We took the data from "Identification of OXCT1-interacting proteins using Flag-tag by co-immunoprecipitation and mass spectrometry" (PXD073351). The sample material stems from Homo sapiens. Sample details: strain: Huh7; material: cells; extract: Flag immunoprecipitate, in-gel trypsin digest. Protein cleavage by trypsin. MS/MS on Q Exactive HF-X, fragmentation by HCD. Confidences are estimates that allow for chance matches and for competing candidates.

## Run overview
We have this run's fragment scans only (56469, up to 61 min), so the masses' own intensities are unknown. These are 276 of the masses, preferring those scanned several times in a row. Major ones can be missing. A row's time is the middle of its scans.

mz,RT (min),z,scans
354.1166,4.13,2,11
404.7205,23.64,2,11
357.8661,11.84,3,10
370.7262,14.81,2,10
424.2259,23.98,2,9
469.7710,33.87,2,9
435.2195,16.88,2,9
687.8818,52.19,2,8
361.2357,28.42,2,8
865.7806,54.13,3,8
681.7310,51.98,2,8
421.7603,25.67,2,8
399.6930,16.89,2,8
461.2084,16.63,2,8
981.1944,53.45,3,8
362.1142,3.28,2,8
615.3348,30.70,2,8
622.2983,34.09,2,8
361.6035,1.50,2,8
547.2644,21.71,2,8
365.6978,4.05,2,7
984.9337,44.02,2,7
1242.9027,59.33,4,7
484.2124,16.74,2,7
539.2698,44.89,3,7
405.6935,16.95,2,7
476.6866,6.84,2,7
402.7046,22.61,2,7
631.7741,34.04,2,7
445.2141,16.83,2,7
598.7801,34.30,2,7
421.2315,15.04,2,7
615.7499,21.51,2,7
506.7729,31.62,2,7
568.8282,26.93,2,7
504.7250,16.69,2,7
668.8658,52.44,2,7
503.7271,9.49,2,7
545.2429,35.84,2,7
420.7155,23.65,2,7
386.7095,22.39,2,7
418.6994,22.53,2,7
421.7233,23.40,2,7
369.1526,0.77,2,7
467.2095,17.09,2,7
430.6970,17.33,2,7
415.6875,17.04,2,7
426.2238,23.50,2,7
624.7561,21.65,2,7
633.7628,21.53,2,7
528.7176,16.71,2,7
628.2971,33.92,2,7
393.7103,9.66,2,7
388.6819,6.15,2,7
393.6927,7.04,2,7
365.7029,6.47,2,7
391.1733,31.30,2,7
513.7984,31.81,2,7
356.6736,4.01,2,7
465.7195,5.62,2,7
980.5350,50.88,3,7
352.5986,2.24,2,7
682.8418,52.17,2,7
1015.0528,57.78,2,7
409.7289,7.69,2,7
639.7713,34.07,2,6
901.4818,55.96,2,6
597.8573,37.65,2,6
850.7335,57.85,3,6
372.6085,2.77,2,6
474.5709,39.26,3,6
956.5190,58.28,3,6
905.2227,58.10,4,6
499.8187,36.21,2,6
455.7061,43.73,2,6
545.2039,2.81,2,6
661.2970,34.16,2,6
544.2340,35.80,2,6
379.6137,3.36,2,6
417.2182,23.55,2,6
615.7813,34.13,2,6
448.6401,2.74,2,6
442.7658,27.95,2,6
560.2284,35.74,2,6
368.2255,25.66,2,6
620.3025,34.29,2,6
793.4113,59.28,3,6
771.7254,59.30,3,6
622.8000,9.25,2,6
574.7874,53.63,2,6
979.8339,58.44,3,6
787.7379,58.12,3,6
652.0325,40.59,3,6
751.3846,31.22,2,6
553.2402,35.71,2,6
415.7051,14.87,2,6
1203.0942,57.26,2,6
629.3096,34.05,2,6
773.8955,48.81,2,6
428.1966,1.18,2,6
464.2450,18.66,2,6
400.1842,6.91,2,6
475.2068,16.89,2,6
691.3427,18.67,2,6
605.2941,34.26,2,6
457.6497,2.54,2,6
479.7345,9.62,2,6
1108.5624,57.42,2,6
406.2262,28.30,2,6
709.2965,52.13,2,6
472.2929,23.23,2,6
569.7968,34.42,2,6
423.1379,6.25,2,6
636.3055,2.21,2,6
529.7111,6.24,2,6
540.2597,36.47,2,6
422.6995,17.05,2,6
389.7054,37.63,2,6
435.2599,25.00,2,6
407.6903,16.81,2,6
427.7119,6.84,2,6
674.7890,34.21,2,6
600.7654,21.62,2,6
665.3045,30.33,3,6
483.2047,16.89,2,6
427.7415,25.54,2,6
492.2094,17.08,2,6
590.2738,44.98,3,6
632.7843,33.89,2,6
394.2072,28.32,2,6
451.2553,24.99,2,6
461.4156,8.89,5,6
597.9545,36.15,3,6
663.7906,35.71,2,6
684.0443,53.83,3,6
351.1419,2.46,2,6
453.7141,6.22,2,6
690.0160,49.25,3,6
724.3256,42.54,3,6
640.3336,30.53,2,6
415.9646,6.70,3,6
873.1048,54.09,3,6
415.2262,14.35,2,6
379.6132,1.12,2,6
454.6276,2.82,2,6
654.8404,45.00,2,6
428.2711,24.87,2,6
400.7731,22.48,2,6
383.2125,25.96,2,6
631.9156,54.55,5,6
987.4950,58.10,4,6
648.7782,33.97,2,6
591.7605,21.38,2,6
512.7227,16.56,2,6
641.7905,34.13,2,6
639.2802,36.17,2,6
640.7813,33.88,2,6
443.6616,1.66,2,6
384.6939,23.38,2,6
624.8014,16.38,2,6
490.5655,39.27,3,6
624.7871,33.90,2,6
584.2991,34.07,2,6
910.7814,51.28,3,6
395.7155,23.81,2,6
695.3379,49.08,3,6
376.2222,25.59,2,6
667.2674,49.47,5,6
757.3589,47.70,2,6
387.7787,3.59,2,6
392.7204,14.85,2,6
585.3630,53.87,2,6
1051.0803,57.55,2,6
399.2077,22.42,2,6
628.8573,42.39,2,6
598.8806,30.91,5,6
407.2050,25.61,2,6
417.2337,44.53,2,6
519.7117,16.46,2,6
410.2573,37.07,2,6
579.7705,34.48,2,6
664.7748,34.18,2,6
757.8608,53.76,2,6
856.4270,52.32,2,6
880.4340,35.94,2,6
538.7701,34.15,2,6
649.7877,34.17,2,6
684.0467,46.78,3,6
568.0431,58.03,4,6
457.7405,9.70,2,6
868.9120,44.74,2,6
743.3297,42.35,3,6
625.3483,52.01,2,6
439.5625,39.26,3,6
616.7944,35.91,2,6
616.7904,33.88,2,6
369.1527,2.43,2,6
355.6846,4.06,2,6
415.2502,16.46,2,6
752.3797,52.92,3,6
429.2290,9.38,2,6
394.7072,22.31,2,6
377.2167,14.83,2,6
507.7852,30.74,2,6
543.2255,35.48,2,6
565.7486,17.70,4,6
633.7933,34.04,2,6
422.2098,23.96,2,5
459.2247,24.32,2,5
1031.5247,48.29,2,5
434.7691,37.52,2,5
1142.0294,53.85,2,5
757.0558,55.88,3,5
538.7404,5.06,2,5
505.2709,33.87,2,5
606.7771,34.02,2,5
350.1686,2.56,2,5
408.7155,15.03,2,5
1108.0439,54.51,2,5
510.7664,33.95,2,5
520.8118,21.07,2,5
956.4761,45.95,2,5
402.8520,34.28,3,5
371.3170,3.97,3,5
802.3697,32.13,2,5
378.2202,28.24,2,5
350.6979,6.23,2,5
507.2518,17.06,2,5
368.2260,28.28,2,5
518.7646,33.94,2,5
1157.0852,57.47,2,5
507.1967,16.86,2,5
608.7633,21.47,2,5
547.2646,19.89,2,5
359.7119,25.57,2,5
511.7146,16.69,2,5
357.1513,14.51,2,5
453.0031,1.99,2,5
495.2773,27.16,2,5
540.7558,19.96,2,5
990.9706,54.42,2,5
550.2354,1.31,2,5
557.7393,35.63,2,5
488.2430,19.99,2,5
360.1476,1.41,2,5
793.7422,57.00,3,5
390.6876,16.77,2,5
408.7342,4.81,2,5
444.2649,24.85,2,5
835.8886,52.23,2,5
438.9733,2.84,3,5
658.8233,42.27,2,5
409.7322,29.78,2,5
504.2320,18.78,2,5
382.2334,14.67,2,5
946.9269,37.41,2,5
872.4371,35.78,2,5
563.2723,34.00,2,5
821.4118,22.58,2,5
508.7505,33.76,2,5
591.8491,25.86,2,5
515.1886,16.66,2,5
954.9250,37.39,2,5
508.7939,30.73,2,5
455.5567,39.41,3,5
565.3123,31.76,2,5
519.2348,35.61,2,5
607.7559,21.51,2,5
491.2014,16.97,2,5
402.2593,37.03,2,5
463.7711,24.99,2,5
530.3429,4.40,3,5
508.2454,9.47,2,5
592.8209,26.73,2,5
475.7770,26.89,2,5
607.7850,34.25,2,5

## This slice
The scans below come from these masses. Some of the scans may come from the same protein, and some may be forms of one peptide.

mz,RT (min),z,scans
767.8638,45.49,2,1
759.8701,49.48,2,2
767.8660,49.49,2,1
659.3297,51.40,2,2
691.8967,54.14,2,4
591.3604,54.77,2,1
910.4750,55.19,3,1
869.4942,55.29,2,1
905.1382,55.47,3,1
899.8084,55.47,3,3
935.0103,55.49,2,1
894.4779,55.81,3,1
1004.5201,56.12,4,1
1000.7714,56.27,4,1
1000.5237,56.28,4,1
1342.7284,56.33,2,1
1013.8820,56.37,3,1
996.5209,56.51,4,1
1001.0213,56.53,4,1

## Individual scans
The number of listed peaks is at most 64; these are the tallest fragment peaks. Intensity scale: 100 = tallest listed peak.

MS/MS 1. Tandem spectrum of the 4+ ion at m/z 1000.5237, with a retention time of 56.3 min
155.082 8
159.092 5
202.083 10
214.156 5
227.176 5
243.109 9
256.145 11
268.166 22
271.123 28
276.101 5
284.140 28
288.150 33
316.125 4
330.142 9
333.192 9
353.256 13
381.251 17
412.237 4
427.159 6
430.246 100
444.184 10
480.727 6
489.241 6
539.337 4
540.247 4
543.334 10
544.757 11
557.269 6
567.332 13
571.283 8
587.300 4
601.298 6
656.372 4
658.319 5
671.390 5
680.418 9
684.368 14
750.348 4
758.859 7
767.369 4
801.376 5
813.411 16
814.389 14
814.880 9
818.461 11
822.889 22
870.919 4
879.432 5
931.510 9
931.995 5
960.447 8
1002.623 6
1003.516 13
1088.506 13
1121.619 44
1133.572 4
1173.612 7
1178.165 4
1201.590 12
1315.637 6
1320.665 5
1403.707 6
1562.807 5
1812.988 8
Likeliest peptide: MRPWLEM(+15.99)QINSNQIPGLIWINKEEMIFQIPWK 99%
Protein: Interferon regulatory factor 1 (IRF1, P10914)
Explained peaks: 333.192 -> y2, 430.246 -> y3, 543.334 -> y4, 671.390 -> y5, 818.461 -> y6, 1320.665 -> y10, 1562.807 -> y12, 1121.619 -> y18(2+), 1178.165 -> y19(2+), 288.150 -> b2, 571.283 -> b4, 684.368 -> b5, 813.411 -> b6, 960.447 -> b7, 480.727 -> b7(2+), 1088.506 -> b8, 544.757 -> b8(2+), 1201.590 -> b9, 601.298 -> b9(2+), 1315.637 -> b10, 658.319 -> b10(2+), 758.859 -> b12(2+), 822.889 -> b13(2+), 879.432 -> b14(2+), 412.237 -> y3-H2O, 1173.612 -> y9-H2O, 271.123 -> b2-NH3, 750.348 -> b12-NH3(2+), 870.919 -> b14-NH3(2+), 656.372 -> a5, 155.082 -> internal PG, 202.083 -> internal NS, 227.176 -> internal LI, 243.109 -> internal NQ, 256.145 -> internal PW-CO, 268.166 -> internal IPG, 276.101 -> internal M(+15.99)Q, 284.140 -> internal PW, 316.125 -> internal NSN, 330.142 -> internal SNQ, 381.251 -> internal IPGL, 444.184 -> internal NSNQ, 567.332 -> internal PGLIW, 680.418 -> internal PGLIWI, 159.092 -> Imm-W

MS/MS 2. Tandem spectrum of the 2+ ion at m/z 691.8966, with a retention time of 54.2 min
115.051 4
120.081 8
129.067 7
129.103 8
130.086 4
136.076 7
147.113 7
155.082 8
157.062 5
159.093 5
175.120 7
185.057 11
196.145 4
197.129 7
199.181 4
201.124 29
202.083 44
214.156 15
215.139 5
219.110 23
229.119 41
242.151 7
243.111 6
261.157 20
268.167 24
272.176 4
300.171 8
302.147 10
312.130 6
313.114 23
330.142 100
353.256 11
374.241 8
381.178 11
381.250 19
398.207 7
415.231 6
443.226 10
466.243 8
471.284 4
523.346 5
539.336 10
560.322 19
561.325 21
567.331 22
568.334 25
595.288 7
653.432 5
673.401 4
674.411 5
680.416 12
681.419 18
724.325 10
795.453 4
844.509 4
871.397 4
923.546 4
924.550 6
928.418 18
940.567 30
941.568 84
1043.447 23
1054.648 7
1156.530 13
Likeliest peptide: SNQIPGLIWINK 99%
Protein: Interferon regulatory factor 1 (IRF1, P10914)
Explained peaks: 147.113 -> y1, 261.157 -> y2, 374.241 -> y3, 560.322 -> y4, 673.401 -> y5, 940.567 -> y8, 202.083 -> b2, 330.142 -> b3, 443.226 -> b4, 129.103 -> y1-H2O, 130.086 -> y1-NH3, 923.546 -> y8-NH3, 185.057 -> b2-NH3, 312.130 -> b3-H2O, 313.114 -> b3-NH3, 302.147 -> a3, 415.231 -> a4, 268.167 -> internal IPG, 381.250 -> internal IPGL, 567.331 -> internal PGLIW, 680.416 -> internal PGLIWI, 159.093 -> Imm-W

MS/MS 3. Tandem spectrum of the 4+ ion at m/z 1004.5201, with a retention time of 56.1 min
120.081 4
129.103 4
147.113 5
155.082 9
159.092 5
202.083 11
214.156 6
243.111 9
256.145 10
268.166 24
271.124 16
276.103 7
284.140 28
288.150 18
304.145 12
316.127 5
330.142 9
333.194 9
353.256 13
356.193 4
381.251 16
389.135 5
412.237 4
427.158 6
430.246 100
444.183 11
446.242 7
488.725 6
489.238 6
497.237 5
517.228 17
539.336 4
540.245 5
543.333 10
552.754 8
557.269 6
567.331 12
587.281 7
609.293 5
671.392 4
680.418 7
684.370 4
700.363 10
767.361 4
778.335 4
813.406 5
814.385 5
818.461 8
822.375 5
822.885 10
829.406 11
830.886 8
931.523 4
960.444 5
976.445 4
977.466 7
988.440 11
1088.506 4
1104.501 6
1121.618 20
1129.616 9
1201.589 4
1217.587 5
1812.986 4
Against scan 1, the neutral mass is about 15.99 Da heavier. Shared peaks include scan 1's y2, y3, y4, y5, y6 and y18(2+). Moved by the same mass, divided by the ion's charge: that scan's b4 to 587.281, b5 to 700.363, b6 to 829.406, b7 to 976.445, b7(2+) to 488.725.
Likeliest peptide: M(+15.99)RPWLEM(+15.99)QINSNQIPGLIWINKEEMIFQIPWK 85%; or MRPW(+15.99)LEM(+15.99)QINSNQIPGLIWINKEEMIFQIPWK 10%
Protein: Interferon regulatory factor 1 (IRF1, P10914)
Explained peaks, assuming the first: 147.113 -> y1, 333.194 -> y2, 430.246 -> y3, 543.333 -> y4, 671.392 -> y5, 818.461 -> y6, 1121.618 -> y18(2+), 304.145 -> b2, 587.281 -> b4, 700.363 -> b5, 829.406 -> b6, 976.445 -> b7, 488.725 -> b7(2+), 1104.501 -> b8, 552.754 -> b8(2+), 1217.587 -> b9, 609.293 -> b9(2+), 830.886 -> b13(2+), 129.103 -> y1-H2O, 412.237 -> y3-H2O, 822.375 -> b13-NH3(2+), 155.082 -> internal PG, 202.083 -> internal NS, 243.111 -> internal NQ, 256.145 -> internal PW-CO, 268.166 -> internal IPG, 276.103 -> internal M(+15.99)Q, 284.140 -> internal PW, 316.127 -> internal NSN, 330.142 -> internal SNQ, 356.193 -> internal QIN, 381.251 -> internal IPGL, 444.183 -> internal NSNQ, 567.331 -> internal PGLIW, 680.418 -> internal PGLIWI, 120.081 -> Imm-F, 159.092 -> Imm-W

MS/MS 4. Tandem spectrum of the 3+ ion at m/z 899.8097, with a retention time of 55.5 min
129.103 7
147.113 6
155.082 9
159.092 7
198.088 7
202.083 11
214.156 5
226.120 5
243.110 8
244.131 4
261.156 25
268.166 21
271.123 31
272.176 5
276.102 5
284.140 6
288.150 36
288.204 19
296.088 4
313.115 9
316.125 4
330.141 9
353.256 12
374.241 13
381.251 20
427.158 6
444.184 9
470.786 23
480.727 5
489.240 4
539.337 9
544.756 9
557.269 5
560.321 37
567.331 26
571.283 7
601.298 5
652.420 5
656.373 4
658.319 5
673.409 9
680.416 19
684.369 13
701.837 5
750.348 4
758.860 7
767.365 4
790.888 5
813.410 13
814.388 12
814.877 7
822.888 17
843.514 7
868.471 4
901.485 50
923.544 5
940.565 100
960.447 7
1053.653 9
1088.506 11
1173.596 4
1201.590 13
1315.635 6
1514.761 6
Against scan 1, this peptide measures about 1301.66 Da lighter. The peaks in common include scan 1's b8, b8(2+), b9, b9(2+), b10, b10(2+), b12(2+) and b13(2+). Shifted by that mass, divided by the ion's charge: scan 1's y12 to 261.156 (y2 here), y18(2+) to 470.786 (y8(2+) here).
Likeliest peptide: MRPWLEM(+15.99)QINSNQIPGLIWINK 99%
Protein: Interferon regulatory factor 1 (IRF1, P10914)
Explained peaks: 147.113 -> y1, 261.156 -> y2, 374.241 -> y3, 560.321 -> y4, 673.409 -> y5, 843.514 -> y7, 940.565 -> y8, 470.786 -> y8(2+), 1053.653 -> y9, 288.150 -> b2, 571.283 -> b4, 684.369 -> b5, 813.410 -> b6, 960.447 -> b7, 480.727 -> b7(2+), 1088.506 -> b8, 544.756 -> b8(2+), 1201.590 -> b9, 601.298 -> b9(2+), 1315.635 -> b10, 658.319 -> b10(2+), 701.837 -> b11(2+), 758.860 -> b12(2+), 822.888 -> b13(2+), 129.103 -> y1-H2O, 244.131 -> y2-NH3, 656.373 -> y5-NH3, 923.544 -> y8-NH3, 271.123 -> b2-NH3, 750.348 -> b12-NH3(2+), 1173.596 -> a9, 155.082 -> internal PG, 202.083 -> internal NS, 243.110 -> internal NQ, 268.166 -> internal IPG, 276.102 -> internal M(+15.99)Q, 284.140 -> internal PW, 316.125 -> internal NSN, 330.141 -> internal SNQ, 381.251 -> internal IPGL, 444.184 -> internal NSNQ, 567.331 -> internal PGLIW, 680.416 -> internal PGLIWI, 159.092 -> Imm-W

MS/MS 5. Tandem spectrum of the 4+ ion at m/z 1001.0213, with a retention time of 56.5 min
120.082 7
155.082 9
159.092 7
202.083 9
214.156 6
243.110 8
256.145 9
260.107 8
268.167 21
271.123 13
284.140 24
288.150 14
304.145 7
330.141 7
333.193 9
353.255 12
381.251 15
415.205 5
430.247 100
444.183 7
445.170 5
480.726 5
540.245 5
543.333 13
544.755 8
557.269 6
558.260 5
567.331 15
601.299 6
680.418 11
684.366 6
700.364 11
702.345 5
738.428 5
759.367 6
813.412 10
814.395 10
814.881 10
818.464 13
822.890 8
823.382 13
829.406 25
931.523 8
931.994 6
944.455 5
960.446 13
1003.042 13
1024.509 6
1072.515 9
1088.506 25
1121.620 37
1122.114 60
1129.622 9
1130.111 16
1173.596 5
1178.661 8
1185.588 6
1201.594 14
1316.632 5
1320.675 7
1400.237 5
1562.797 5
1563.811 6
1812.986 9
Likeliest peptide: M(+15.99)RPWLEMQINSNQIPGLIWIN(+0.98)KEEMIFQIPWK via the M+1 peak 40%; or M(+15.99)RPWLEMQIN(+0.98)SNQIPGLIWINKEEMIFQIPWK via the M+1 peak 20%; or M(+15.99)RPWLEMQINSN(+0.98)QIPGLIWINKEEMIFQIPWK via the M+1 peak 10%; or MRPW(+15.99)LEMQINSNQIPGLIWINKEEMIFQIPWK via the M+2 peak 10%
Protein: Interferon regulatory factor 1 (IRF1, P10914), if the peptide is right
Explained peaks, assuming the first: 333.193 -> y2, 430.247 -> y3, 543.333 -> y4, 818.464 -> y6, 1320.675 -> y10, 1563.811 -> y12, 931.994 -> y14(2+), 1122.114 -> y18(2+), 1178.661 -> y19(2+), 1400.237 -> y23(2+), 304.145 -> b2, 700.364 -> b5, 829.406 -> b6, 415.205 -> b6(2+), 960.446 -> b7, 480.726 -> b7(2+), 1088.506 -> b8, 544.755 -> b8(2+), 1201.594 -> b9, 601.299 -> b9(2+), 822.890 -> b13(2+), 1024.509 -> b8-CH4SO, 1173.596 -> a9, 155.082 -> internal PG, 202.083 -> internal NS, 243.110 -> internal NQ, 256.145 -> internal PW-CO, 260.107 -> internal MQ, 268.167 -> internal IPG, 284.140 -> internal PW, 330.141 -> internal SNQ, 381.251 -> internal IPGL, 444.183 -> internal NSNQ, 567.331 -> internal PGLIW, 680.418 -> internal PGLIWI, 120.082 -> Imm-F, 159.092 -> Imm-W

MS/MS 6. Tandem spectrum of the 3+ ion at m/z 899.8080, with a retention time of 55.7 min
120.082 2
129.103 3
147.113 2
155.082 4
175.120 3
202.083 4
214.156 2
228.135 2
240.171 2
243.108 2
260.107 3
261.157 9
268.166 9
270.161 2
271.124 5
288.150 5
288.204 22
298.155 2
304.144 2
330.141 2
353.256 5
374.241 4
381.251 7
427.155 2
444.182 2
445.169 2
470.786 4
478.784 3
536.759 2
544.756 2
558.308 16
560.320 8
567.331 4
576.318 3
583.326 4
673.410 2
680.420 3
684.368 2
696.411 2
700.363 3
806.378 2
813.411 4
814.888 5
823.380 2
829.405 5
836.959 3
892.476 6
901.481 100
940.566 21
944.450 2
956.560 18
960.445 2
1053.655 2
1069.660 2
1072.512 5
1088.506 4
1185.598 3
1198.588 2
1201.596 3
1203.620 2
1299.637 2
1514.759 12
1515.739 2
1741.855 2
The same precursor as scan 4 and at about the same time. A modification may sit on another residue here, which would move the fragments between the two sites. Shared peaks include that scan's b2, b5, b6, y1, y2, y3, y4 and y5.
Likeliest peptide: MRPWLEMQINSNQIP(+15.99)GLIWINK 90%; or MRPWLEM(+15.99)QINSNQIPGLIWINK 5%
Protein: Interferon regulatory factor 1 (IRF1, P10914)
Explained peaks, assuming the first: 147.113 -> y1, 261.157 -> y2, 374.241 -> y3, 560.320 -> y4, 673.410 -> y5, 956.560 -> y8, 478.784 -> y8(2+), 288.150 -> b2, 684.368 -> b5, 813.411 -> b6, 944.450 -> b7, 1072.512 -> b8, 536.759 -> b8(2+), 1185.598 -> b9, 1299.637 -> b10, 814.888 -> b13(2+), 1741.855 -> b14, 129.103 -> y1-H2O, 271.124 -> b2-NH3, 806.378 -> b13-NH3(2+), 330.141 -> internal SNQ, 583.326 -> internal P(+15.99)GLIW, 696.411 -> internal P(+15.99)GLIWI

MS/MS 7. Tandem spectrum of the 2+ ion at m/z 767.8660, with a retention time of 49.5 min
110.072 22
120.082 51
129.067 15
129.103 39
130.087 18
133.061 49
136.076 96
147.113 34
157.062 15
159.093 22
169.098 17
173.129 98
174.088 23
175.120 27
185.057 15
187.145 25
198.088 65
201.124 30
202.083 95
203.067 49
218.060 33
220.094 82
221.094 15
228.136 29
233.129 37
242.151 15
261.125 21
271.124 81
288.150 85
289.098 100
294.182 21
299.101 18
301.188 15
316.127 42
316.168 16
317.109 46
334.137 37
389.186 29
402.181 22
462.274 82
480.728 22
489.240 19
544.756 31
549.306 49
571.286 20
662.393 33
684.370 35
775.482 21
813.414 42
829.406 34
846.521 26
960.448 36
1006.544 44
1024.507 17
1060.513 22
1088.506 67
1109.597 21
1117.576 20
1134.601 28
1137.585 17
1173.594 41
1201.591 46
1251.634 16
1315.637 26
Against scan 6, the neutral mass is about 1162.68 Da lighter. Shared peaks include scan 6's b2, b5 and b6.
Likeliest peptide: MRPWLEM(+15.99)QINSN 99%
Protein: Interferon regulatory factor 1 (IRF1, P10914)
Explained peaks: 133.061 -> y1, 220.094 -> y2, 334.137 -> y3, 288.150 -> b2, 571.286 -> b4, 684.370 -> b5, 813.414 -> b6, 960.448 -> b7, 480.728 -> b7(2+), 1088.506 -> b8, 544.756 -> b8(2+), 1201.591 -> b9, 1315.637 -> b10, 202.083 -> y2-H2O, 203.067 -> y2-NH3, 316.127 -> y3-H2O, 317.109 -> y3-NH3, 271.124 -> b2-NH3, 1024.507 -> b8-CH4SO, 1251.634 -> b10-CH4SO, 1060.513 -> a8, 1173.594 -> a9, 389.186 -> internal M(+15.99)QI, 159.093 -> Imm-W

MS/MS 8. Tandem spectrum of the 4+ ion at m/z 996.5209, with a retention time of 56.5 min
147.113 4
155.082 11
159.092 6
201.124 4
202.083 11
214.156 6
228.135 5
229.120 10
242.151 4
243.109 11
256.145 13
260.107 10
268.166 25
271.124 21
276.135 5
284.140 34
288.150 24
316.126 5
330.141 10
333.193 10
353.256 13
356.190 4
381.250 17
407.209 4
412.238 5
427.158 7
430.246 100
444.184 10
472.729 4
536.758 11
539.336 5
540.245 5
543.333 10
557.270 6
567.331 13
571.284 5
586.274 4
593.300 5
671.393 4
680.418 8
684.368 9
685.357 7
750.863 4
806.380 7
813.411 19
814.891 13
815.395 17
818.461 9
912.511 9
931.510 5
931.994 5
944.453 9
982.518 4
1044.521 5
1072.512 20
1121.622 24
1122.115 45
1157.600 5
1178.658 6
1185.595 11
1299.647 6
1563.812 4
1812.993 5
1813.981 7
Relative to scan 1, the neutral mass is about 16.01 Da lighter. Shared peaks include scan 1's b5, b6, y2, y3, y4, y5, y6 and y18(2+). Moved by the same mass, divided by the ion's charge: that scan's b7 to 944.453, b7(2+) to 472.729, b8 to 1072.512, b8(2+) to 536.758, b9 to 1185.595.
Likeliest peptide: MRPWLEMQINSNQIPGLIWINKEEMIFQIPWK 99%
Protein: Interferon regulatory factor 1 (IRF1, P10914)
Explained peaks: 147.113 -> y1, 333.193 -> y2, 430.246 -> y3, 543.333 -> y4, 671.393 -> y5, 818.461 -> y6, 1121.622 -> y18(2+), 288.150 -> b2, 571.284 -> b4, 684.368 -> b5, 813.411 -> b6, 407.209 -> b6(2+), 944.453 -> b7, 472.729 -> b7(2+), 1072.512 -> b8, 536.758 -> b8(2+), 1185.595 -> b9, 593.300 -> b9(2+), 1299.647 -> b10, 750.863 -> b12(2+), 814.891 -> b13(2+), 412.238 -> y3-H2O, 271.124 -> b2-NH3, 806.380 -> b13-NH3(2+), 1044.521 -> a8, 1157.600 -> a9, 155.082 -> internal PG, 202.083 -> internal NS, 214.156 -> internal QI-CO, 228.135 -> internal IN, 242.151 -> internal QI, 243.109 -> internal NQ, 256.145 -> internal PW-CO, 260.107 -> internal MQ, 268.166 -> internal IPG, 276.135 -> internal FQ, 284.140 -> internal PW, 316.126 -> internal NSN, 330.141 -> internal SNQ, 381.250 -> internal IPGL, 444.184 -> internal NSNQ, 567.331 -> internal PGLIW, 680.418 -> internal PGLIWI, 159.092 -> Imm-W, 815.395 -> b13(2+) M+1, 1122.115 -> y18(2+) M+1

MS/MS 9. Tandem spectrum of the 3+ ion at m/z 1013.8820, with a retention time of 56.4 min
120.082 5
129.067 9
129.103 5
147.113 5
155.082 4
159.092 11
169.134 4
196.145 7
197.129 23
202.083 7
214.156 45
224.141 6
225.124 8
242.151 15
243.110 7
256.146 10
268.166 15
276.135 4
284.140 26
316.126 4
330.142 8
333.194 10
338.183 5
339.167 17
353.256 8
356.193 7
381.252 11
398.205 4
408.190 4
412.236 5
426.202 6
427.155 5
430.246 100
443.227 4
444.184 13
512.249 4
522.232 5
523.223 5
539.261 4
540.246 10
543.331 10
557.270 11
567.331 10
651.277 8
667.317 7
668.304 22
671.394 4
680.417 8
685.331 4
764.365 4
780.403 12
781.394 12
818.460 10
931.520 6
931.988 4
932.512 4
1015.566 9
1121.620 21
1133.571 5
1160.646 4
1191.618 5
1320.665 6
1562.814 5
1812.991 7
Relative to scan 8, the neutral mass is about 943.43 Da lighter. Recurring here: that scan's y1, y2, y3, y4, y5, y6 and y18(2+).
Likeliest peptide: QINSNQIPGLIWINKEEMIFQIPWK 99%
Protein: Interferon regulatory factor 1 (IRF1, P10914)
Explained peaks: 147.113 -> y1, 333.194 -> y2, 430.246 -> y3, 543.331 -> y4, 671.394 -> y5, 818.460 -> y6, 1191.618 -> y9, 1320.665 -> y10, 1562.814 -> y12, 1121.620 -> y18(2+), 242.151 -> b2, 356.193 -> b3, 443.227 -> b4, 557.270 -> b5, 685.331 -> b6, 129.103 -> y1-H2O, 412.236 -> y3-H2O, 224.141 -> b2-H2O, 225.124 -> b2-NH3, 338.183 -> b3-H2O, 339.167 -> b3-NH3, 426.202 -> b4-NH3, 539.261 -> b5-H2O, 540.246 -> b5-NH3, 667.317 -> b6-H2O, 668.304 -> b6-NH3, 780.403 -> b7-H2O, 781.394 -> b7-NH3, 1160.646 -> b11-H2O, 214.156 -> a2, 155.082 -> internal PG, 202.083 -> internal NS, 243.110 -> internal NQ, 256.146 -> internal PW-CO, 268.166 -> internal IPG, 276.135 -> internal FQ, 284.140 -> internal PW, 316.126 -> internal NSN, 330.142 -> internal SNQ, 381.252 -> internal IPGL, 444.184 -> internal NSNQ, 567.331 -> internal PGLIW, 680.417 -> internal PGLIWI, 120.082 -> Imm-F, 159.092 -> Imm-W

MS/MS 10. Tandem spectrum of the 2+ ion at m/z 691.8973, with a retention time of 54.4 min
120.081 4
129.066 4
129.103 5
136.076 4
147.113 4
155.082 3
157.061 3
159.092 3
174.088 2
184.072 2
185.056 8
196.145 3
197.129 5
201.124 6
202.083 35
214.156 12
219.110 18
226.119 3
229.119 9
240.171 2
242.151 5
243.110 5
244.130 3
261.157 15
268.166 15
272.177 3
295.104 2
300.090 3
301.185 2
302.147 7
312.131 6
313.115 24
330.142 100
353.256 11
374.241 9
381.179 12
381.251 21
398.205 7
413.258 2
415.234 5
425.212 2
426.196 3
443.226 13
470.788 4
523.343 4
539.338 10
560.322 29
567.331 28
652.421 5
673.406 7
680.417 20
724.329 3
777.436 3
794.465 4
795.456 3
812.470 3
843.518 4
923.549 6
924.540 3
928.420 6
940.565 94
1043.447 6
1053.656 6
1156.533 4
Same precursor as scan 2 and at about the same time. Recurring here: scan 2's b3, b4, y1, y2, y3, y4, y5 and y8.
Likeliest peptide: SNQIPGLIWINK 99%
Protein: Interferon regulatory factor 1 (IRF1, P10914)
Explained peaks: 147.113 -> y1, 261.157 -> y2, 374.241 -> y3, 560.322 -> y4, 673.406 -> y5, 843.518 -> y7, 940.565 -> y8, 470.788 -> y8(2+), 1053.656 -> y9, 202.083 -> b2, 330.142 -> b3, 443.226 -> b4, 129.103 -> y1-H2O, 244.130 -> y2-NH3, 184.072 -> b2-H2O, 185.056 -> b2-NH3, 312.131 -> b3-H2O, 313.115 -> b3-NH3, 425.212 -> b4-H2O, 426.196 -> b4-NH3, 174.088 -> a2, 302.147 -> a3, 415.234 -> a4, 155.082 -> internal PG, 214.156 -> internal QI-CO, 242.151 -> internal QI, 243.110 -> internal NQ, 268.166 -> internal IPG, 381.251 -> internal IPGL, 413.258 -> internal LIW, 567.331 -> internal PGLIW, 680.417 -> internal PGLIWI, 159.092 -> Imm-W

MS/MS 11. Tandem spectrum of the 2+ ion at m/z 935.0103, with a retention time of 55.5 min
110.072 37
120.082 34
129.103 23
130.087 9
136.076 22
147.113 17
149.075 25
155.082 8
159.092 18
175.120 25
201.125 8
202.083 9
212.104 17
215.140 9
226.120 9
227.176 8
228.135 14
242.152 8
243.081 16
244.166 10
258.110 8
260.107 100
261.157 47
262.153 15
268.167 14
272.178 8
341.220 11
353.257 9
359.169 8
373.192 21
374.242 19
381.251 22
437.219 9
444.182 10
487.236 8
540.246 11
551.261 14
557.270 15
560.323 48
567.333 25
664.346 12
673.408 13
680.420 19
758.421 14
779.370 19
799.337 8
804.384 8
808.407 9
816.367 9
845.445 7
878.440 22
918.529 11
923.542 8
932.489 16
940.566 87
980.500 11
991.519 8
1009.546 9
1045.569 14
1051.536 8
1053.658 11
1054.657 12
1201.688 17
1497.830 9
Against scan 10, this peptide measures about 486.23 Da heavier. Shared peaks include scan 10's y1, y2, y3, y4, y5, y8 and y9. Shifted by that mass: scan 10's b3 to 816.367 (b7 here).
Likeliest peptide: MQINSNQIPGLIWINK 99%
Protein: Interferon regulatory factor 1 (IRF1, P10914)
Explained peaks: 147.113 -> y1, 261.157 -> y2, 374.242 -> y3, 560.323 -> y4, 673.408 -> y5, 940.566 -> y8, 1053.658 -> y9, 260.107 -> b2, 373.192 -> b3, 487.236 -> b4, 816.367 -> b7, 129.103 -> y1-H2O, 130.087 -> y1-NH3, 923.542 -> y8-NH3, 243.081 -> b2-NH3, 799.337 -> b7-NH3, 268.167 -> internal IPG, 381.251 -> internal IPGL, 567.333 -> internal PGLIW, 680.420 -> internal PGLIWI, 159.092 -> Imm-W, 1054.657 -> y9 M+1

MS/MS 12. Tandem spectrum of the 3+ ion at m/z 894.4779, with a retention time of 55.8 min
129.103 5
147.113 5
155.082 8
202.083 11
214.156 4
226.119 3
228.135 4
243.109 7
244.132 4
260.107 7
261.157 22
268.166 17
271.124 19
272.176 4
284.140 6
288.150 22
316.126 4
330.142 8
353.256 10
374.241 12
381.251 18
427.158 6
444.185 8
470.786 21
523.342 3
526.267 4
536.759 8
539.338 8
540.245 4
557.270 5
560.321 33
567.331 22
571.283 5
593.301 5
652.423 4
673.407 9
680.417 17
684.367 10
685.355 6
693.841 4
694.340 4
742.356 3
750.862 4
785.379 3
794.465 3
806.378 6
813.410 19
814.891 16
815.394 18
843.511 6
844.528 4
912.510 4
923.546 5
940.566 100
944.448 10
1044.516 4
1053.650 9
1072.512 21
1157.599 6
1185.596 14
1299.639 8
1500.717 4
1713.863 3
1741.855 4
Compared with scan 6, the neutral mass is about 15.99 Da lighter. The peaks in common include that scan's b10, b13(2+), b14, y1, y2, y3, y4 and y5. Moved by the same mass, divided by the ion's charge: scan 6's y8 to 940.566, y8(2+) to 470.786.
Likeliest peptide: MRPWLEMQINSNQIPGLIWINK 99%
Protein: Interferon regulatory factor 1 (IRF1, P10914)
Explained peaks: 147.113 -> y1, 261.157 -> y2, 374.241 -> y3, 560.321 -> y4, 673.407 -> y5, 843.511 -> y7, 940.566 -> y8, 470.786 -> y8(2+), 1053.650 -> y9, 288.150 -> b2, 571.283 -> b4, 684.367 -> b5, 813.410 -> b6, 944.448 -> b7, 1072.512 -> b8, 536.759 -> b8(2+), 1185.596 -> b9, 593.301 -> b9(2+), 1299.639 -> b10, 693.841 -> b11(2+), 1500.717 -> b12, 750.862 -> b12(2+), 814.891 -> b13(2+), 1741.855 -> b14, 129.103 -> y1-H2O, 244.132 -> y2-NH3, 923.546 -> y8-NH3, 271.124 -> b2-NH3, 806.378 -> b13-NH3(2+), 1044.516 -> a8, 1157.599 -> a9, 1713.863 -> a14, 155.082 -> internal PG, 202.083 -> internal NS, 228.135 -> internal IN, 243.109 -> internal NQ, 260.107 -> internal MQ, 268.166 -> internal IPG, 284.140 -> internal PW, 316.126 -> internal NSN, 330.142 -> internal SNQ, 381.251 -> internal IPGL, 444.185 -> internal NSNQ, 526.267 -> internal PWLE, 567.331 -> internal PGLIW, 680.417 -> internal PGLIWI, 694.340 -> b11(2+) M+1, 815.394 -> b13(2+) M+1

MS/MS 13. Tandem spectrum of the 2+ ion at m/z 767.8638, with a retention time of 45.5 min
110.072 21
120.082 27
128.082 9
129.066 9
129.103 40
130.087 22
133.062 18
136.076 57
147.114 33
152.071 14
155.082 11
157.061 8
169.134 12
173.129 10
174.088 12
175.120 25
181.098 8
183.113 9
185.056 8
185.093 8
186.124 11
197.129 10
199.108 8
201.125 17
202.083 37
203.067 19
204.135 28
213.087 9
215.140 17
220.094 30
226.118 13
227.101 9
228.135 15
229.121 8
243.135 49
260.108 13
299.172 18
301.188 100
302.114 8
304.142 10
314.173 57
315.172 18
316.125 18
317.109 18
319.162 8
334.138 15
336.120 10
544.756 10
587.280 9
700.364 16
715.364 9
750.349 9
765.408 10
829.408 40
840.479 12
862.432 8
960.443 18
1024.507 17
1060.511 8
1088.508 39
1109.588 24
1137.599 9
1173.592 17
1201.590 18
Same precursor as scan 7, but 4 min earlier. A modification may sit on another residue here, which would move the fragments between the two sites. Shared peaks include that scan's b7, b8, b8(2+), b9, y1, y2 and y3.
Likeliest peptide: M(+15.99)RPWLEMQINSN 80%; or MRPW(+15.99)LEMQINSN 15%
Protein: Interferon regulatory factor 1 (IRF1, P10914)
Explained peaks, assuming the first: 133.062 -> y1, 220.094 -> y2, 334.138 -> y3, 304.142 -> b2, 587.280 -> b4, 700.364 -> b5, 829.408 -> b6, 960.443 -> b7, 1088.508 -> b8, 544.756 -> b8(2+), 1201.590 -> b9, 202.083 -> y2-H2O, 203.067 -> y2-NH3, 316.125 -> y3-H2O, 317.109 -> y3-NH3, 765.408 -> b6-CH4SO, 1024.507 -> b8-CH4SO, 1137.599 -> b9-CH4SO, 1060.511 -> a8, 1173.592 -> a9

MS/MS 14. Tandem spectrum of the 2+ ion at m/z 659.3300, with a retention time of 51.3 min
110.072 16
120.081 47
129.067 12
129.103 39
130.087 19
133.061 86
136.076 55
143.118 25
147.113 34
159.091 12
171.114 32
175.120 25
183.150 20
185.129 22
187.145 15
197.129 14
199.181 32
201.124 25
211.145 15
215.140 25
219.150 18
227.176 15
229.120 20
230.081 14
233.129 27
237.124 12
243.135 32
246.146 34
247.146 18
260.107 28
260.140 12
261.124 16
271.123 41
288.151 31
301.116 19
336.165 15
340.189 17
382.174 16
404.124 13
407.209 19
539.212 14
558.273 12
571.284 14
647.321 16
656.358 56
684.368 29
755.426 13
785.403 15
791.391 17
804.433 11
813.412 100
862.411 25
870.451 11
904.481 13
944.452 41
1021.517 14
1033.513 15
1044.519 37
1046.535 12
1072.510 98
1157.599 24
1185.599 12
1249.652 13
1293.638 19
Compared with scan 12, this peptide measures about 1363.77 Da lighter. Shared peaks include scan 12's b2, b4, b5, b6, b7, b8 and b9.
Likeliest peptide: MRPWLEMQIN 99%
Protein: Interferon regulatory factor 1 (IRF1, P10914)
Explained peaks: 133.061 -> y1, 246.146 -> y2, 288.151 -> b2, 571.284 -> b4, 684.368 -> b5, 813.412 -> b6, 407.209 -> b6(2+), 944.452 -> b7, 1072.510 -> b8, 1185.599 -> b9, 229.120 -> y2-NH3, 271.123 -> b2-NH3, 1044.519 -> a8, 1157.599 -> a9, 159.091 -> Imm-W

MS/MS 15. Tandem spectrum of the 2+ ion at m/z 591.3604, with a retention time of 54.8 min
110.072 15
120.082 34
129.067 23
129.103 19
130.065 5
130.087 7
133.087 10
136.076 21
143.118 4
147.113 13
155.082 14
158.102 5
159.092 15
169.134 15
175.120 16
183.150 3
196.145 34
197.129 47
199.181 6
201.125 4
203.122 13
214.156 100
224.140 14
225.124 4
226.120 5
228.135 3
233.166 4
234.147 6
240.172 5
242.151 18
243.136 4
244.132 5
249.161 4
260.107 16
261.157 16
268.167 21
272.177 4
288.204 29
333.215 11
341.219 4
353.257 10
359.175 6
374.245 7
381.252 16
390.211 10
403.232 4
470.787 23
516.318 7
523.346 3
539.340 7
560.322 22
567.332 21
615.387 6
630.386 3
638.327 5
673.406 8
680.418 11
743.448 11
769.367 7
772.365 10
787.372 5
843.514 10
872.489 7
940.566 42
Relative to scan 2, the neutral mass is about 201.07 Da lighter. The peaks in common include that scan's y1, y2, y3, y4, y5 and y8. Moved by the same mass: that scan's b4 to 242.151 (b2 here).
Likeliest peptide: QIPGLIWINK 99%
Protein: Interferon regulatory factor 1 (IRF1, P10914)
Explained peaks: 147.113 -> y1, 261.157 -> y2, 374.245 -> y3, 560.322 -> y4, 673.406 -> y5, 843.514 -> y7, 940.566 -> y8, 470.787 -> y8(2+), 242.151 -> b2, 129.103 -> y1-H2O, 130.087 -> y1-NH3, 244.132 -> y2-NH3, 224.140 -> b2-H2O, 225.124 -> b2-NH3, 214.156 -> a2, 268.167 -> internal IPG, 381.252 -> internal IPGL, 567.332 -> internal PGLIW, 680.418 -> internal PGLIWI, 159.092 -> Imm-W

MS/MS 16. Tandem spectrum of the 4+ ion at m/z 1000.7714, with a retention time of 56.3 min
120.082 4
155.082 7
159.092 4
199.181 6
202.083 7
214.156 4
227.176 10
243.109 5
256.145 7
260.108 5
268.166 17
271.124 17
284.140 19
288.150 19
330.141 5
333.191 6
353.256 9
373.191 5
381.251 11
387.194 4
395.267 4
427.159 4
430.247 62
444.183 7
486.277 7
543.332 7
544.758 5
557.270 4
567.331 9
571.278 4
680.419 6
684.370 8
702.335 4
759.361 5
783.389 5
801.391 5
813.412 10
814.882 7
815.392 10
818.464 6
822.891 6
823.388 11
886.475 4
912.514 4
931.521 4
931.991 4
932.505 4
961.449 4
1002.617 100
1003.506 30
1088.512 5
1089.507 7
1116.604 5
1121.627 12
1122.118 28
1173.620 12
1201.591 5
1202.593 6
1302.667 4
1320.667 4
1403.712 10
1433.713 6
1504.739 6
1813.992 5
Compared with scan 1, the neutral mass is about 0.99 Da heavier. Recurring here: that scan's b8(2+), b9, b13(2+), y2, y3, y4, y6 and y10. Moved by the same mass, divided by the ion's charge: scan 1's y18(2+) to 1122.118.
Likeliest peptide: MRPWLEM(+15.99)QINSNQIPGLIWIN(+0.98)KEEMIFQIPWK 70%; or MRPWLEM(+15.99)QINSNQIPGLIWINKEEMIFQIPWK via the M+1 peak 5%
Protein: Interferon regulatory factor 1 (IRF1, P10914), if the peptide is right
Explained peaks, assuming the first: 333.191 -> y2, 430.247 -> y3, 543.332 -> y4, 818.464 -> y6, 1320.667 -> y10, 931.991 -> y14(2+), 1122.118 -> y18(2+), 288.150 -> b2, 571.278 -> b4, 684.370 -> b5, 813.412 -> b6, 1088.512 -> b8, 544.758 -> b8(2+), 1201.591 -> b9, 822.891 -> b13(2+), 1173.620 -> y9-H2O, 1302.667 -> y10-H2O, 271.124 -> b2-NH3, 268.166 -> internal IPG, 330.141 -> internal SNQ, 381.251 -> internal IPGL, 444.183 -> internal NSNQ, 486.277 -> internal FQIP, 567.331 -> internal PGLIW, 680.419 -> internal PGLIWI, 120.082 -> Imm-F, 159.092 -> Imm-W, 823.388 -> b13(2+) M+1, 1089.507 -> b8 M+1, 1202.593 -> b9 M+1

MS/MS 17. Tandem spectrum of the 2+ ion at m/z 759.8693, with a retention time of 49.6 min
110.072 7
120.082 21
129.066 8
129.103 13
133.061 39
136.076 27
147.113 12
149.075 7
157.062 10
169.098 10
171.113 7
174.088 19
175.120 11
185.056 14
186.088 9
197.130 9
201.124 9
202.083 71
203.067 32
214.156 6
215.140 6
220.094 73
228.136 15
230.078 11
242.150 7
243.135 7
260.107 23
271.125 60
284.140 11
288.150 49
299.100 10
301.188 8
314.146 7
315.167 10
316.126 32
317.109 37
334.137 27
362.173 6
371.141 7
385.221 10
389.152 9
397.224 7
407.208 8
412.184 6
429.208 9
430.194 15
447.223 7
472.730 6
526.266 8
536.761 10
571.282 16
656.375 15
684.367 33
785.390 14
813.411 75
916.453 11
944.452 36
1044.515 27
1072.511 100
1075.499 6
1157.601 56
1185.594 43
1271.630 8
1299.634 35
Compared with scan 7, this peptide measures about 15.99 Da lighter. The peaks in common include scan 7's b2, b4, b5, b6, y1, y2 and y3. Shifted by that mass, divided by the ion's charge: scan 7's b7 to 944.452, b7(2+) to 472.730, b8 to 1072.511, b8(2+) to 536.761, b9 to 1185.594.
Likeliest peptide: MRPWLEMQINSN 99%
Protein: Interferon regulatory factor 1 (IRF1, P10914)
Explained peaks: 133.061 -> y1, 220.094 -> y2, 334.137 -> y3, 447.223 -> y4, 288.150 -> b2, 571.282 -> b4, 684.367 -> b5, 813.411 -> b6, 407.208 -> b6(2+), 944.452 -> b7, 472.730 -> b7(2+), 1072.511 -> b8, 536.761 -> b8(2+), 1185.594 -> b9, 1299.634 -> b10, 202.083 -> y2-H2O, 203.067 -> y2-NH3, 316.126 -> y3-H2O, 317.109 -> y3-NH3, 429.208 -> y4-H2O, 430.194 -> y4-NH3, 271.125 -> b2-NH3, 656.375 -> a5, 916.453 -> a7, 1044.515 -> a8, 1157.601 -> a9, 214.156 -> internal QI-CO, 215.140 -> internal LE-CO, 228.136 -> internal IN, 242.150 -> internal QI, 243.135 -> internal LE, 260.107 -> internal MQ, 284.140 -> internal PW, 315.167 -> internal INS, 371.141 -> internal EMQ-H2O, 389.152 -> internal EMQ, 397.224 -> internal PWL, 526.266 -> internal PWLE

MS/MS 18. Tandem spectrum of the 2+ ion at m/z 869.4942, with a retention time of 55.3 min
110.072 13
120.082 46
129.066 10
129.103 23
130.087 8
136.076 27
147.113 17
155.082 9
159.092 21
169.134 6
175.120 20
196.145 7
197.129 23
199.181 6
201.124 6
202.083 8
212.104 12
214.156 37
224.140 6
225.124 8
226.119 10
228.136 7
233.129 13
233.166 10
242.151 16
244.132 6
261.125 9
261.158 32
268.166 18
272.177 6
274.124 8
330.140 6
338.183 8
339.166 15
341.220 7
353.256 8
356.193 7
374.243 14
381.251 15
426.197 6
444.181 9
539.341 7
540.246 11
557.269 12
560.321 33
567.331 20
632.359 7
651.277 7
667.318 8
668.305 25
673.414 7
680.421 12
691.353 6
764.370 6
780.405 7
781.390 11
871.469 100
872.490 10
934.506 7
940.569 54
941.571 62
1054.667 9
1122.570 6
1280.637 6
Compared with scan 11, the neutral mass is about 131.03 Da lighter. Recurring here: scan 11's y1, y2, y3, y4, y5 and y8.
Likeliest peptide: QINSNQIPGLIWINK 99%
Protein: Interferon regulatory factor 1 (IRF1, P10914)
Explained peaks: 147.113 -> y1, 261.158 -> y2, 374.243 -> y3, 560.321 -> y4, 673.414 -> y5, 940.569 -> y8, 242.151 -> b2, 356.193 -> b3, 557.269 -> b5, 129.103 -> y1-H2O, 130.087 -> y1-NH3, 244.132 -> y2-NH3, 224.140 -> b2-H2O, 225.124 -> b2-NH3, 338.183 -> b3-H2O, 339.166 -> b3-NH3, 426.197 -> b4-NH3, 540.246 -> b5-NH3, 667.318 -> b6-H2O, 668.305 -> b6-NH3, 780.405 -> b7-H2O, 781.390 -> b7-NH3, 214.156 -> a2, 268.166 -> internal IPG, 330.140 -> internal SNQ, 381.251 -> internal IPGL, 567.331 -> internal PGLIW, 680.421 -> internal PGLIWI, 159.092 -> Imm-W, 941.571 -> y8 M+1

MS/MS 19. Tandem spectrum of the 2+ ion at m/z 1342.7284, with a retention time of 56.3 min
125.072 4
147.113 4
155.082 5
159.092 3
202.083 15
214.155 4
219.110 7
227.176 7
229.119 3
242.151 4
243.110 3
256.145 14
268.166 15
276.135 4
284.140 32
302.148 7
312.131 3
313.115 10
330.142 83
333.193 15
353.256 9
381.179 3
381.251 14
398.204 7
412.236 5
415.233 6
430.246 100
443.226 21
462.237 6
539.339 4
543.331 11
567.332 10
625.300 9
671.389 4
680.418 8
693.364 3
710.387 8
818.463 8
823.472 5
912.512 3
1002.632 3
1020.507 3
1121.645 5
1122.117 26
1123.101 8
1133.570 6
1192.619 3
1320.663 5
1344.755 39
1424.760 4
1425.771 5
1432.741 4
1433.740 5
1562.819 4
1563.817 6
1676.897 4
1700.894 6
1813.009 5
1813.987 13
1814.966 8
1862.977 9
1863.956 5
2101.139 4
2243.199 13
Relative to scan 9, the neutral mass is about 355.18 Da lighter. Shared peaks include that scan's y1, y2, y3, y4, y5, y6, y10 and y12. Shifted by that mass: that scan's b5 to 202.083 (b2 here), b6 to 330.142 (b3 here).
Likeliest peptide: SNQIPGLIWINKEEMIFQIPWK 99%
Protein: Interferon regulatory factor 1 (IRF1, P10914)
Explained peaks: 147.113 -> y1, 333.193 -> y2, 430.246 -> y3, 543.331 -> y4, 671.389 -> y5, 818.463 -> y6, 1320.663 -> y10, 1562.819 -> y12, 202.083 -> b2, 330.142 -> b3, 443.226 -> b4, 710.387 -> b7, 823.472 -> b8, 412.236 -> y3-H2O, 312.131 -> b3-H2O, 313.115 -> b3-NH3, 693.364 -> b7-NH3, 302.148 -> a3, 415.233 -> a4, 155.082 -> internal PG, 214.155 -> internal QI-CO, 227.176 -> internal LI, 242.151 -> internal QI, 243.110 -> internal NQ, 256.145 -> internal PW-CO, 268.166 -> internal IPG, 276.135 -> internal FQ, 284.140 -> internal PW, 381.251 -> internal IPGL, 567.332 -> internal PGLIW, 680.418 -> internal PGLIWI, 159.092 -> Imm-W, 1563.817 -> y12 M+1

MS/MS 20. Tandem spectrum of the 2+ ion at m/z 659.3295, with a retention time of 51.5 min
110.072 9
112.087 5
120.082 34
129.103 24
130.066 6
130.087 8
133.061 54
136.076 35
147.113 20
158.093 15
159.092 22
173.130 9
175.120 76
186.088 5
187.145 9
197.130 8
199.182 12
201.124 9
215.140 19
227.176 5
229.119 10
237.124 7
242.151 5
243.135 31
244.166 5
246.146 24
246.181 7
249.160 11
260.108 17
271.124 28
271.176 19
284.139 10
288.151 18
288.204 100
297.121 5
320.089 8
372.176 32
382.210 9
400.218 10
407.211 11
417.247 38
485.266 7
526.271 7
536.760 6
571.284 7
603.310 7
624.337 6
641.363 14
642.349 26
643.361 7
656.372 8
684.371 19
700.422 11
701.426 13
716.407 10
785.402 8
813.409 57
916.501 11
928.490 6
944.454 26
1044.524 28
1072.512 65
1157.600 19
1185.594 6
Same precursor as scan 14 and at about the same time. Shared peaks include scan 14's b5, b6, b6(2+), b7, b8, b9, y1 and y2.
Likeliest peptide: MRPWLEMQIN 99%
Protein: Interferon regulatory factor 1 (IRF1, P10914)
Explained peaks: 133.061 -> y1, 246.146 -> y2, 288.151 -> b2, 571.284 -> b4, 684.371 -> b5, 813.409 -> b6, 407.211 -> b6(2+), 944.454 -> b7, 1072.512 -> b8, 536.760 -> b8(2+), 1185.594 -> b9, 229.119 -> y2-NH3, 271.124 -> b2-NH3, 656.372 -> a5, 1044.524 -> a8, 1157.600 -> a9, 526.271 -> internal PWLE, 112.087 -> Imm-R-NH3, 159.092 -> Imm-W

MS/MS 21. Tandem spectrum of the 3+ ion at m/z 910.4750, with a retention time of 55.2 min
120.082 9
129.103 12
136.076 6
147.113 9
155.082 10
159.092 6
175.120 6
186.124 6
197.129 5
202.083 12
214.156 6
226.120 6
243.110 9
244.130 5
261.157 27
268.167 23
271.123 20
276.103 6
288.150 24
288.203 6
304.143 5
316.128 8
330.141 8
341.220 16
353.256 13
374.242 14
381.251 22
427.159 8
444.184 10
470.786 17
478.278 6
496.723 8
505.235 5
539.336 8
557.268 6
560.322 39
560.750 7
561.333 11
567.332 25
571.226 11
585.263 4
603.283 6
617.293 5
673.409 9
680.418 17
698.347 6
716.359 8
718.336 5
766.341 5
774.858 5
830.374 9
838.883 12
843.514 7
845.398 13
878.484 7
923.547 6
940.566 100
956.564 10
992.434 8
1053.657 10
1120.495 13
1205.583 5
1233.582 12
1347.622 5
Relative to scan 4, this peptide measures about 32.00 Da heavier. The peaks in common include scan 4's y2, y3, y4, y5, y7, y8, y8(2+) and y9. Moved by the same mass, divided by the ion's charge: that scan's b5 to 716.359, b6 to 845.398, b7 to 992.434, b7(2+) to 496.723, b8 to 1120.495.
Likeliest peptide: MRPW(+31.99)LEM(+15.99)QINSNQIPGLIWINK 85%
Protein: Interferon regulatory factor 1 (IRF1, P10914)
Explained peaks: 147.113 -> y1, 261.157 -> y2, 374.242 -> y3, 560.322 -> y4, 673.409 -> y5, 843.514 -> y7, 940.566 -> y8, 470.786 -> y8(2+), 1053.657 -> y9, 288.150 -> b2, 716.359 -> b5, 845.398 -> b6, 992.434 -> b7, 496.723 -> b7(2+), 1120.495 -> b8, 560.750 -> b8(2+), 1233.582 -> b9, 617.293 -> b9(2+), 1347.622 -> b10, 774.858 -> b12(2+), 838.883 -> b13(2+), 129.103 -> y1-H2O, 244.130 -> y2-NH3, 923.547 -> y8-NH3, 271.123 -> b2-NH3, 585.263 -> b4-H2O, 698.347 -> b5-H2O, 766.341 -> b12-NH3(2+), 830.374 -> b13-NH3(2+), 1205.583 -> a9, 155.082 -> internal PG, 202.083 -> internal NS, 243.110 -> internal NQ, 268.167 -> internal IPG, 276.103 -> internal M(+15.99)Q, 316.128 -> internal PW(+31.99), 330.141 -> internal SNQ, 381.251 -> internal IPGL, 444.184 -> internal NSNQ, 567.332 -> internal PGLIW, 680.418 -> internal PGLIWI, 159.092 -> Imm-W

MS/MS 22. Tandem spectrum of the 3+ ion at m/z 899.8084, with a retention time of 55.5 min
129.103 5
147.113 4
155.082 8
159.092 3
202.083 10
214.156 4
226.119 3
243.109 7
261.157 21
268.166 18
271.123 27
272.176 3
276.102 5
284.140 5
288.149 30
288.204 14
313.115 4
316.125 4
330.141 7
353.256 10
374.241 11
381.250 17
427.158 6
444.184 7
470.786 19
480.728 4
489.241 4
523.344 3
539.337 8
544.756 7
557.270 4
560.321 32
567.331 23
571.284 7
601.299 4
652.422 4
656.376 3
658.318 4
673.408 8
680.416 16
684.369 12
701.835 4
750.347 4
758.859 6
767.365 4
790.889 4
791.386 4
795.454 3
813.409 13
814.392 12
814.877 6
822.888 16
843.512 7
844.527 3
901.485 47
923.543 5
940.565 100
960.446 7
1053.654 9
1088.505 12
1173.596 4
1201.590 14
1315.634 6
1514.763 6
Same precursor as scan 6 and at about the same time. A modification may sit on another residue here, which would move the fragments between the two sites. The peaks in common include that scan's b2, b5, b6, y1, y2, y3, y4 and y5.
Likeliest peptide: MRPWLEM(+15.99)QINSNQIPGLIWINK 99%
Protein: Interferon regulatory factor 1 (IRF1, P10914)
Explained peaks: 147.113 -> y1, 261.157 -> y2, 374.241 -> y3, 560.321 -> y4, 673.408 -> y5, 843.512 -> y7, 940.565 -> y8, 470.786 -> y8(2+), 1053.654 -> y9, 288.149 -> b2, 571.284 -> b4, 684.369 -> b5, 813.409 -> b6, 960.446 -> b7, 480.728 -> b7(2+), 1088.505 -> b8, 544.756 -> b8(2+), 1201.590 -> b9, 601.299 -> b9(2+), 1315.634 -> b10, 658.318 -> b10(2+), 701.835 -> b11(2+), 758.859 -> b12(2+), 822.888 -> b13(2+), 129.103 -> y1-H2O, 656.376 -> y5-NH3, 923.543 -> y8-NH3, 271.123 -> b2-NH3, 750.347 -> b12-NH3(2+), 1173.596 -> a9, 155.082 -> internal PG, 202.083 -> internal NS, 243.109 -> internal NQ, 268.166 -> internal IPG, 276.102 -> internal M(+15.99)Q, 284.140 -> internal PW, 316.125 -> internal NSN, 330.141 -> internal SNQ, 381.250 -> internal IPGL, 444.184 -> internal NSNQ, 567.331 -> internal PGLIW, 680.416 -> internal PGLIWI, 159.092 -> Imm-W

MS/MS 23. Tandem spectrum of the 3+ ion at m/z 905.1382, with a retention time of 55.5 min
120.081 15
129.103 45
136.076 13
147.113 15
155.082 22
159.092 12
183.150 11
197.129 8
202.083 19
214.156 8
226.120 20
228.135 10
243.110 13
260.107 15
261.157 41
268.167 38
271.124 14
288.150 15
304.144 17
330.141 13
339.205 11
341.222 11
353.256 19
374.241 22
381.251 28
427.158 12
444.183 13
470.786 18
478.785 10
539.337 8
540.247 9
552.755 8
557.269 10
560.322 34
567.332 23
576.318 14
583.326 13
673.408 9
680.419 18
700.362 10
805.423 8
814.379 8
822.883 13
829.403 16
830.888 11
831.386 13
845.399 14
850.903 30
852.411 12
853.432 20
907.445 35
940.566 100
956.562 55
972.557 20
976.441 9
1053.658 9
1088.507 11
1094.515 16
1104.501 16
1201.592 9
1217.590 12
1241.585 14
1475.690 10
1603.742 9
Compared with scan 4, this peptide measures about 15.99 Da heavier. Recurring here: scan 4's y1, y2, y3, y4, y5, y8, y8(2+) and y9. Moved by the same mass: that scan's b2 to 304.144, b5 to 700.362, b6 to 829.403, b7 to 976.441, b8 to 1104.501.
Likeliest peptide: M(+15.99)RPWLEM(+15.99)QINSNQIPGLIWINK 85%; or MRPW(+15.99)LEM(+15.99)QINSNQIPGLIWINK 10%
Protein: Interferon regulatory factor 1 (IRF1, P10914)
Explained peaks, assuming the first: 147.113 -> y1, 261.157 -> y2, 374.241 -> y3, 560.322 -> y4, 673.408 -> y5, 940.566 -> y8, 470.786 -> y8(2+), 1053.658 -> y9, 304.144 -> b2, 700.362 -> b5, 829.403 -> b6, 976.441 -> b7, 1104.501 -> b8, 552.755 -> b8(2+), 1217.590 -> b9, 830.888 -> b13(2+), 129.103 -> y1-H2O, 268.167 -> internal IPG, 330.141 -> internal SNQ, 339.205 -> internal QIP, 381.251 -> internal IPGL, 444.183 -> internal NSNQ, 567.332 -> internal PGLIW, 680.419 -> internal PGLIWI, 159.092 -> Imm-W, 831.386 -> b13(2+) M+1

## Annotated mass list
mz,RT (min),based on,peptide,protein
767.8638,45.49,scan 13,M(+15.99)RPWLEMQINSN (site uncertain),IRF1
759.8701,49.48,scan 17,MRPWLEMQINSN,IRF1
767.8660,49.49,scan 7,MRPWLEM(+15.99)QINSN,IRF1
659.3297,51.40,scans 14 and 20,MRPWLEMQIN,IRF1
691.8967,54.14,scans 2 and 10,SNQIPGLIWINK,IRF1
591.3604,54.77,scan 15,QIPGLIWINK,IRF1
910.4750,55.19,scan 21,MRPW(+31.99)LEM(+15.99)QINSNQIPGLIWINK,IRF1
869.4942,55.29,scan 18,QINSNQIPGLIWINK,IRF1
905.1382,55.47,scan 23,M(+15.99)RPWLEM(+15.99)QINSNQIPGLIWINK (site uncertain),IRF1
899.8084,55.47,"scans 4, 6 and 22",MRPWLEM(+15.99)QINSNQIPGLIWINK,IRF1
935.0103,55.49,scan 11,MQINSNQIPGLIWINK,IRF1
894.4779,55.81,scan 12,MRPWLEMQINSNQIPGLIWINK,IRF1
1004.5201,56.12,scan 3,M(+15.99)RPWLEM(+15.99)QINSNQIPGLIWINKEEMIFQIPWK (site uncertain),IRF1
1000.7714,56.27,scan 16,MRPWLEM(+15.99)QINSNQIPGLIWIN(+0.98)KEEMIFQIPWK (uncertain),"IRF1, if the peptide is right"
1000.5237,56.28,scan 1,MRPWLEM(+15.99)QINSNQIPGLIWINKEEMIFQIPWK,IRF1
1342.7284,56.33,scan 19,SNQIPGLIWINKEEMIFQIPWK,IRF1
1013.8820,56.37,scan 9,QINSNQIPGLIWINKEEMIFQIPWK,IRF1
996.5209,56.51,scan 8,MRPWLEMQINSNQIPGLIWINKEEMIFQIPWK,IRF1
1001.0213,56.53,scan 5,M(+15.99)RPWLEMQINSNQIPGLIWIN(+0.98)KEEMIFQIPWK via the M+1 peak (only a guess),"IRF1, if the peptide is right"

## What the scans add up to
- Scans 1, 2, 3, 4, 6, 7, 8, 9, 10, 11, 12, 13, 14, 15, 17, 18, 19, 20, 21, 22 and 23: 10 peptides of Interferon regulatory factor 1 (IRF1, P10914). These scans cover residues 8-39 of its 325 residues. Scans 5 and 16 may belong here too.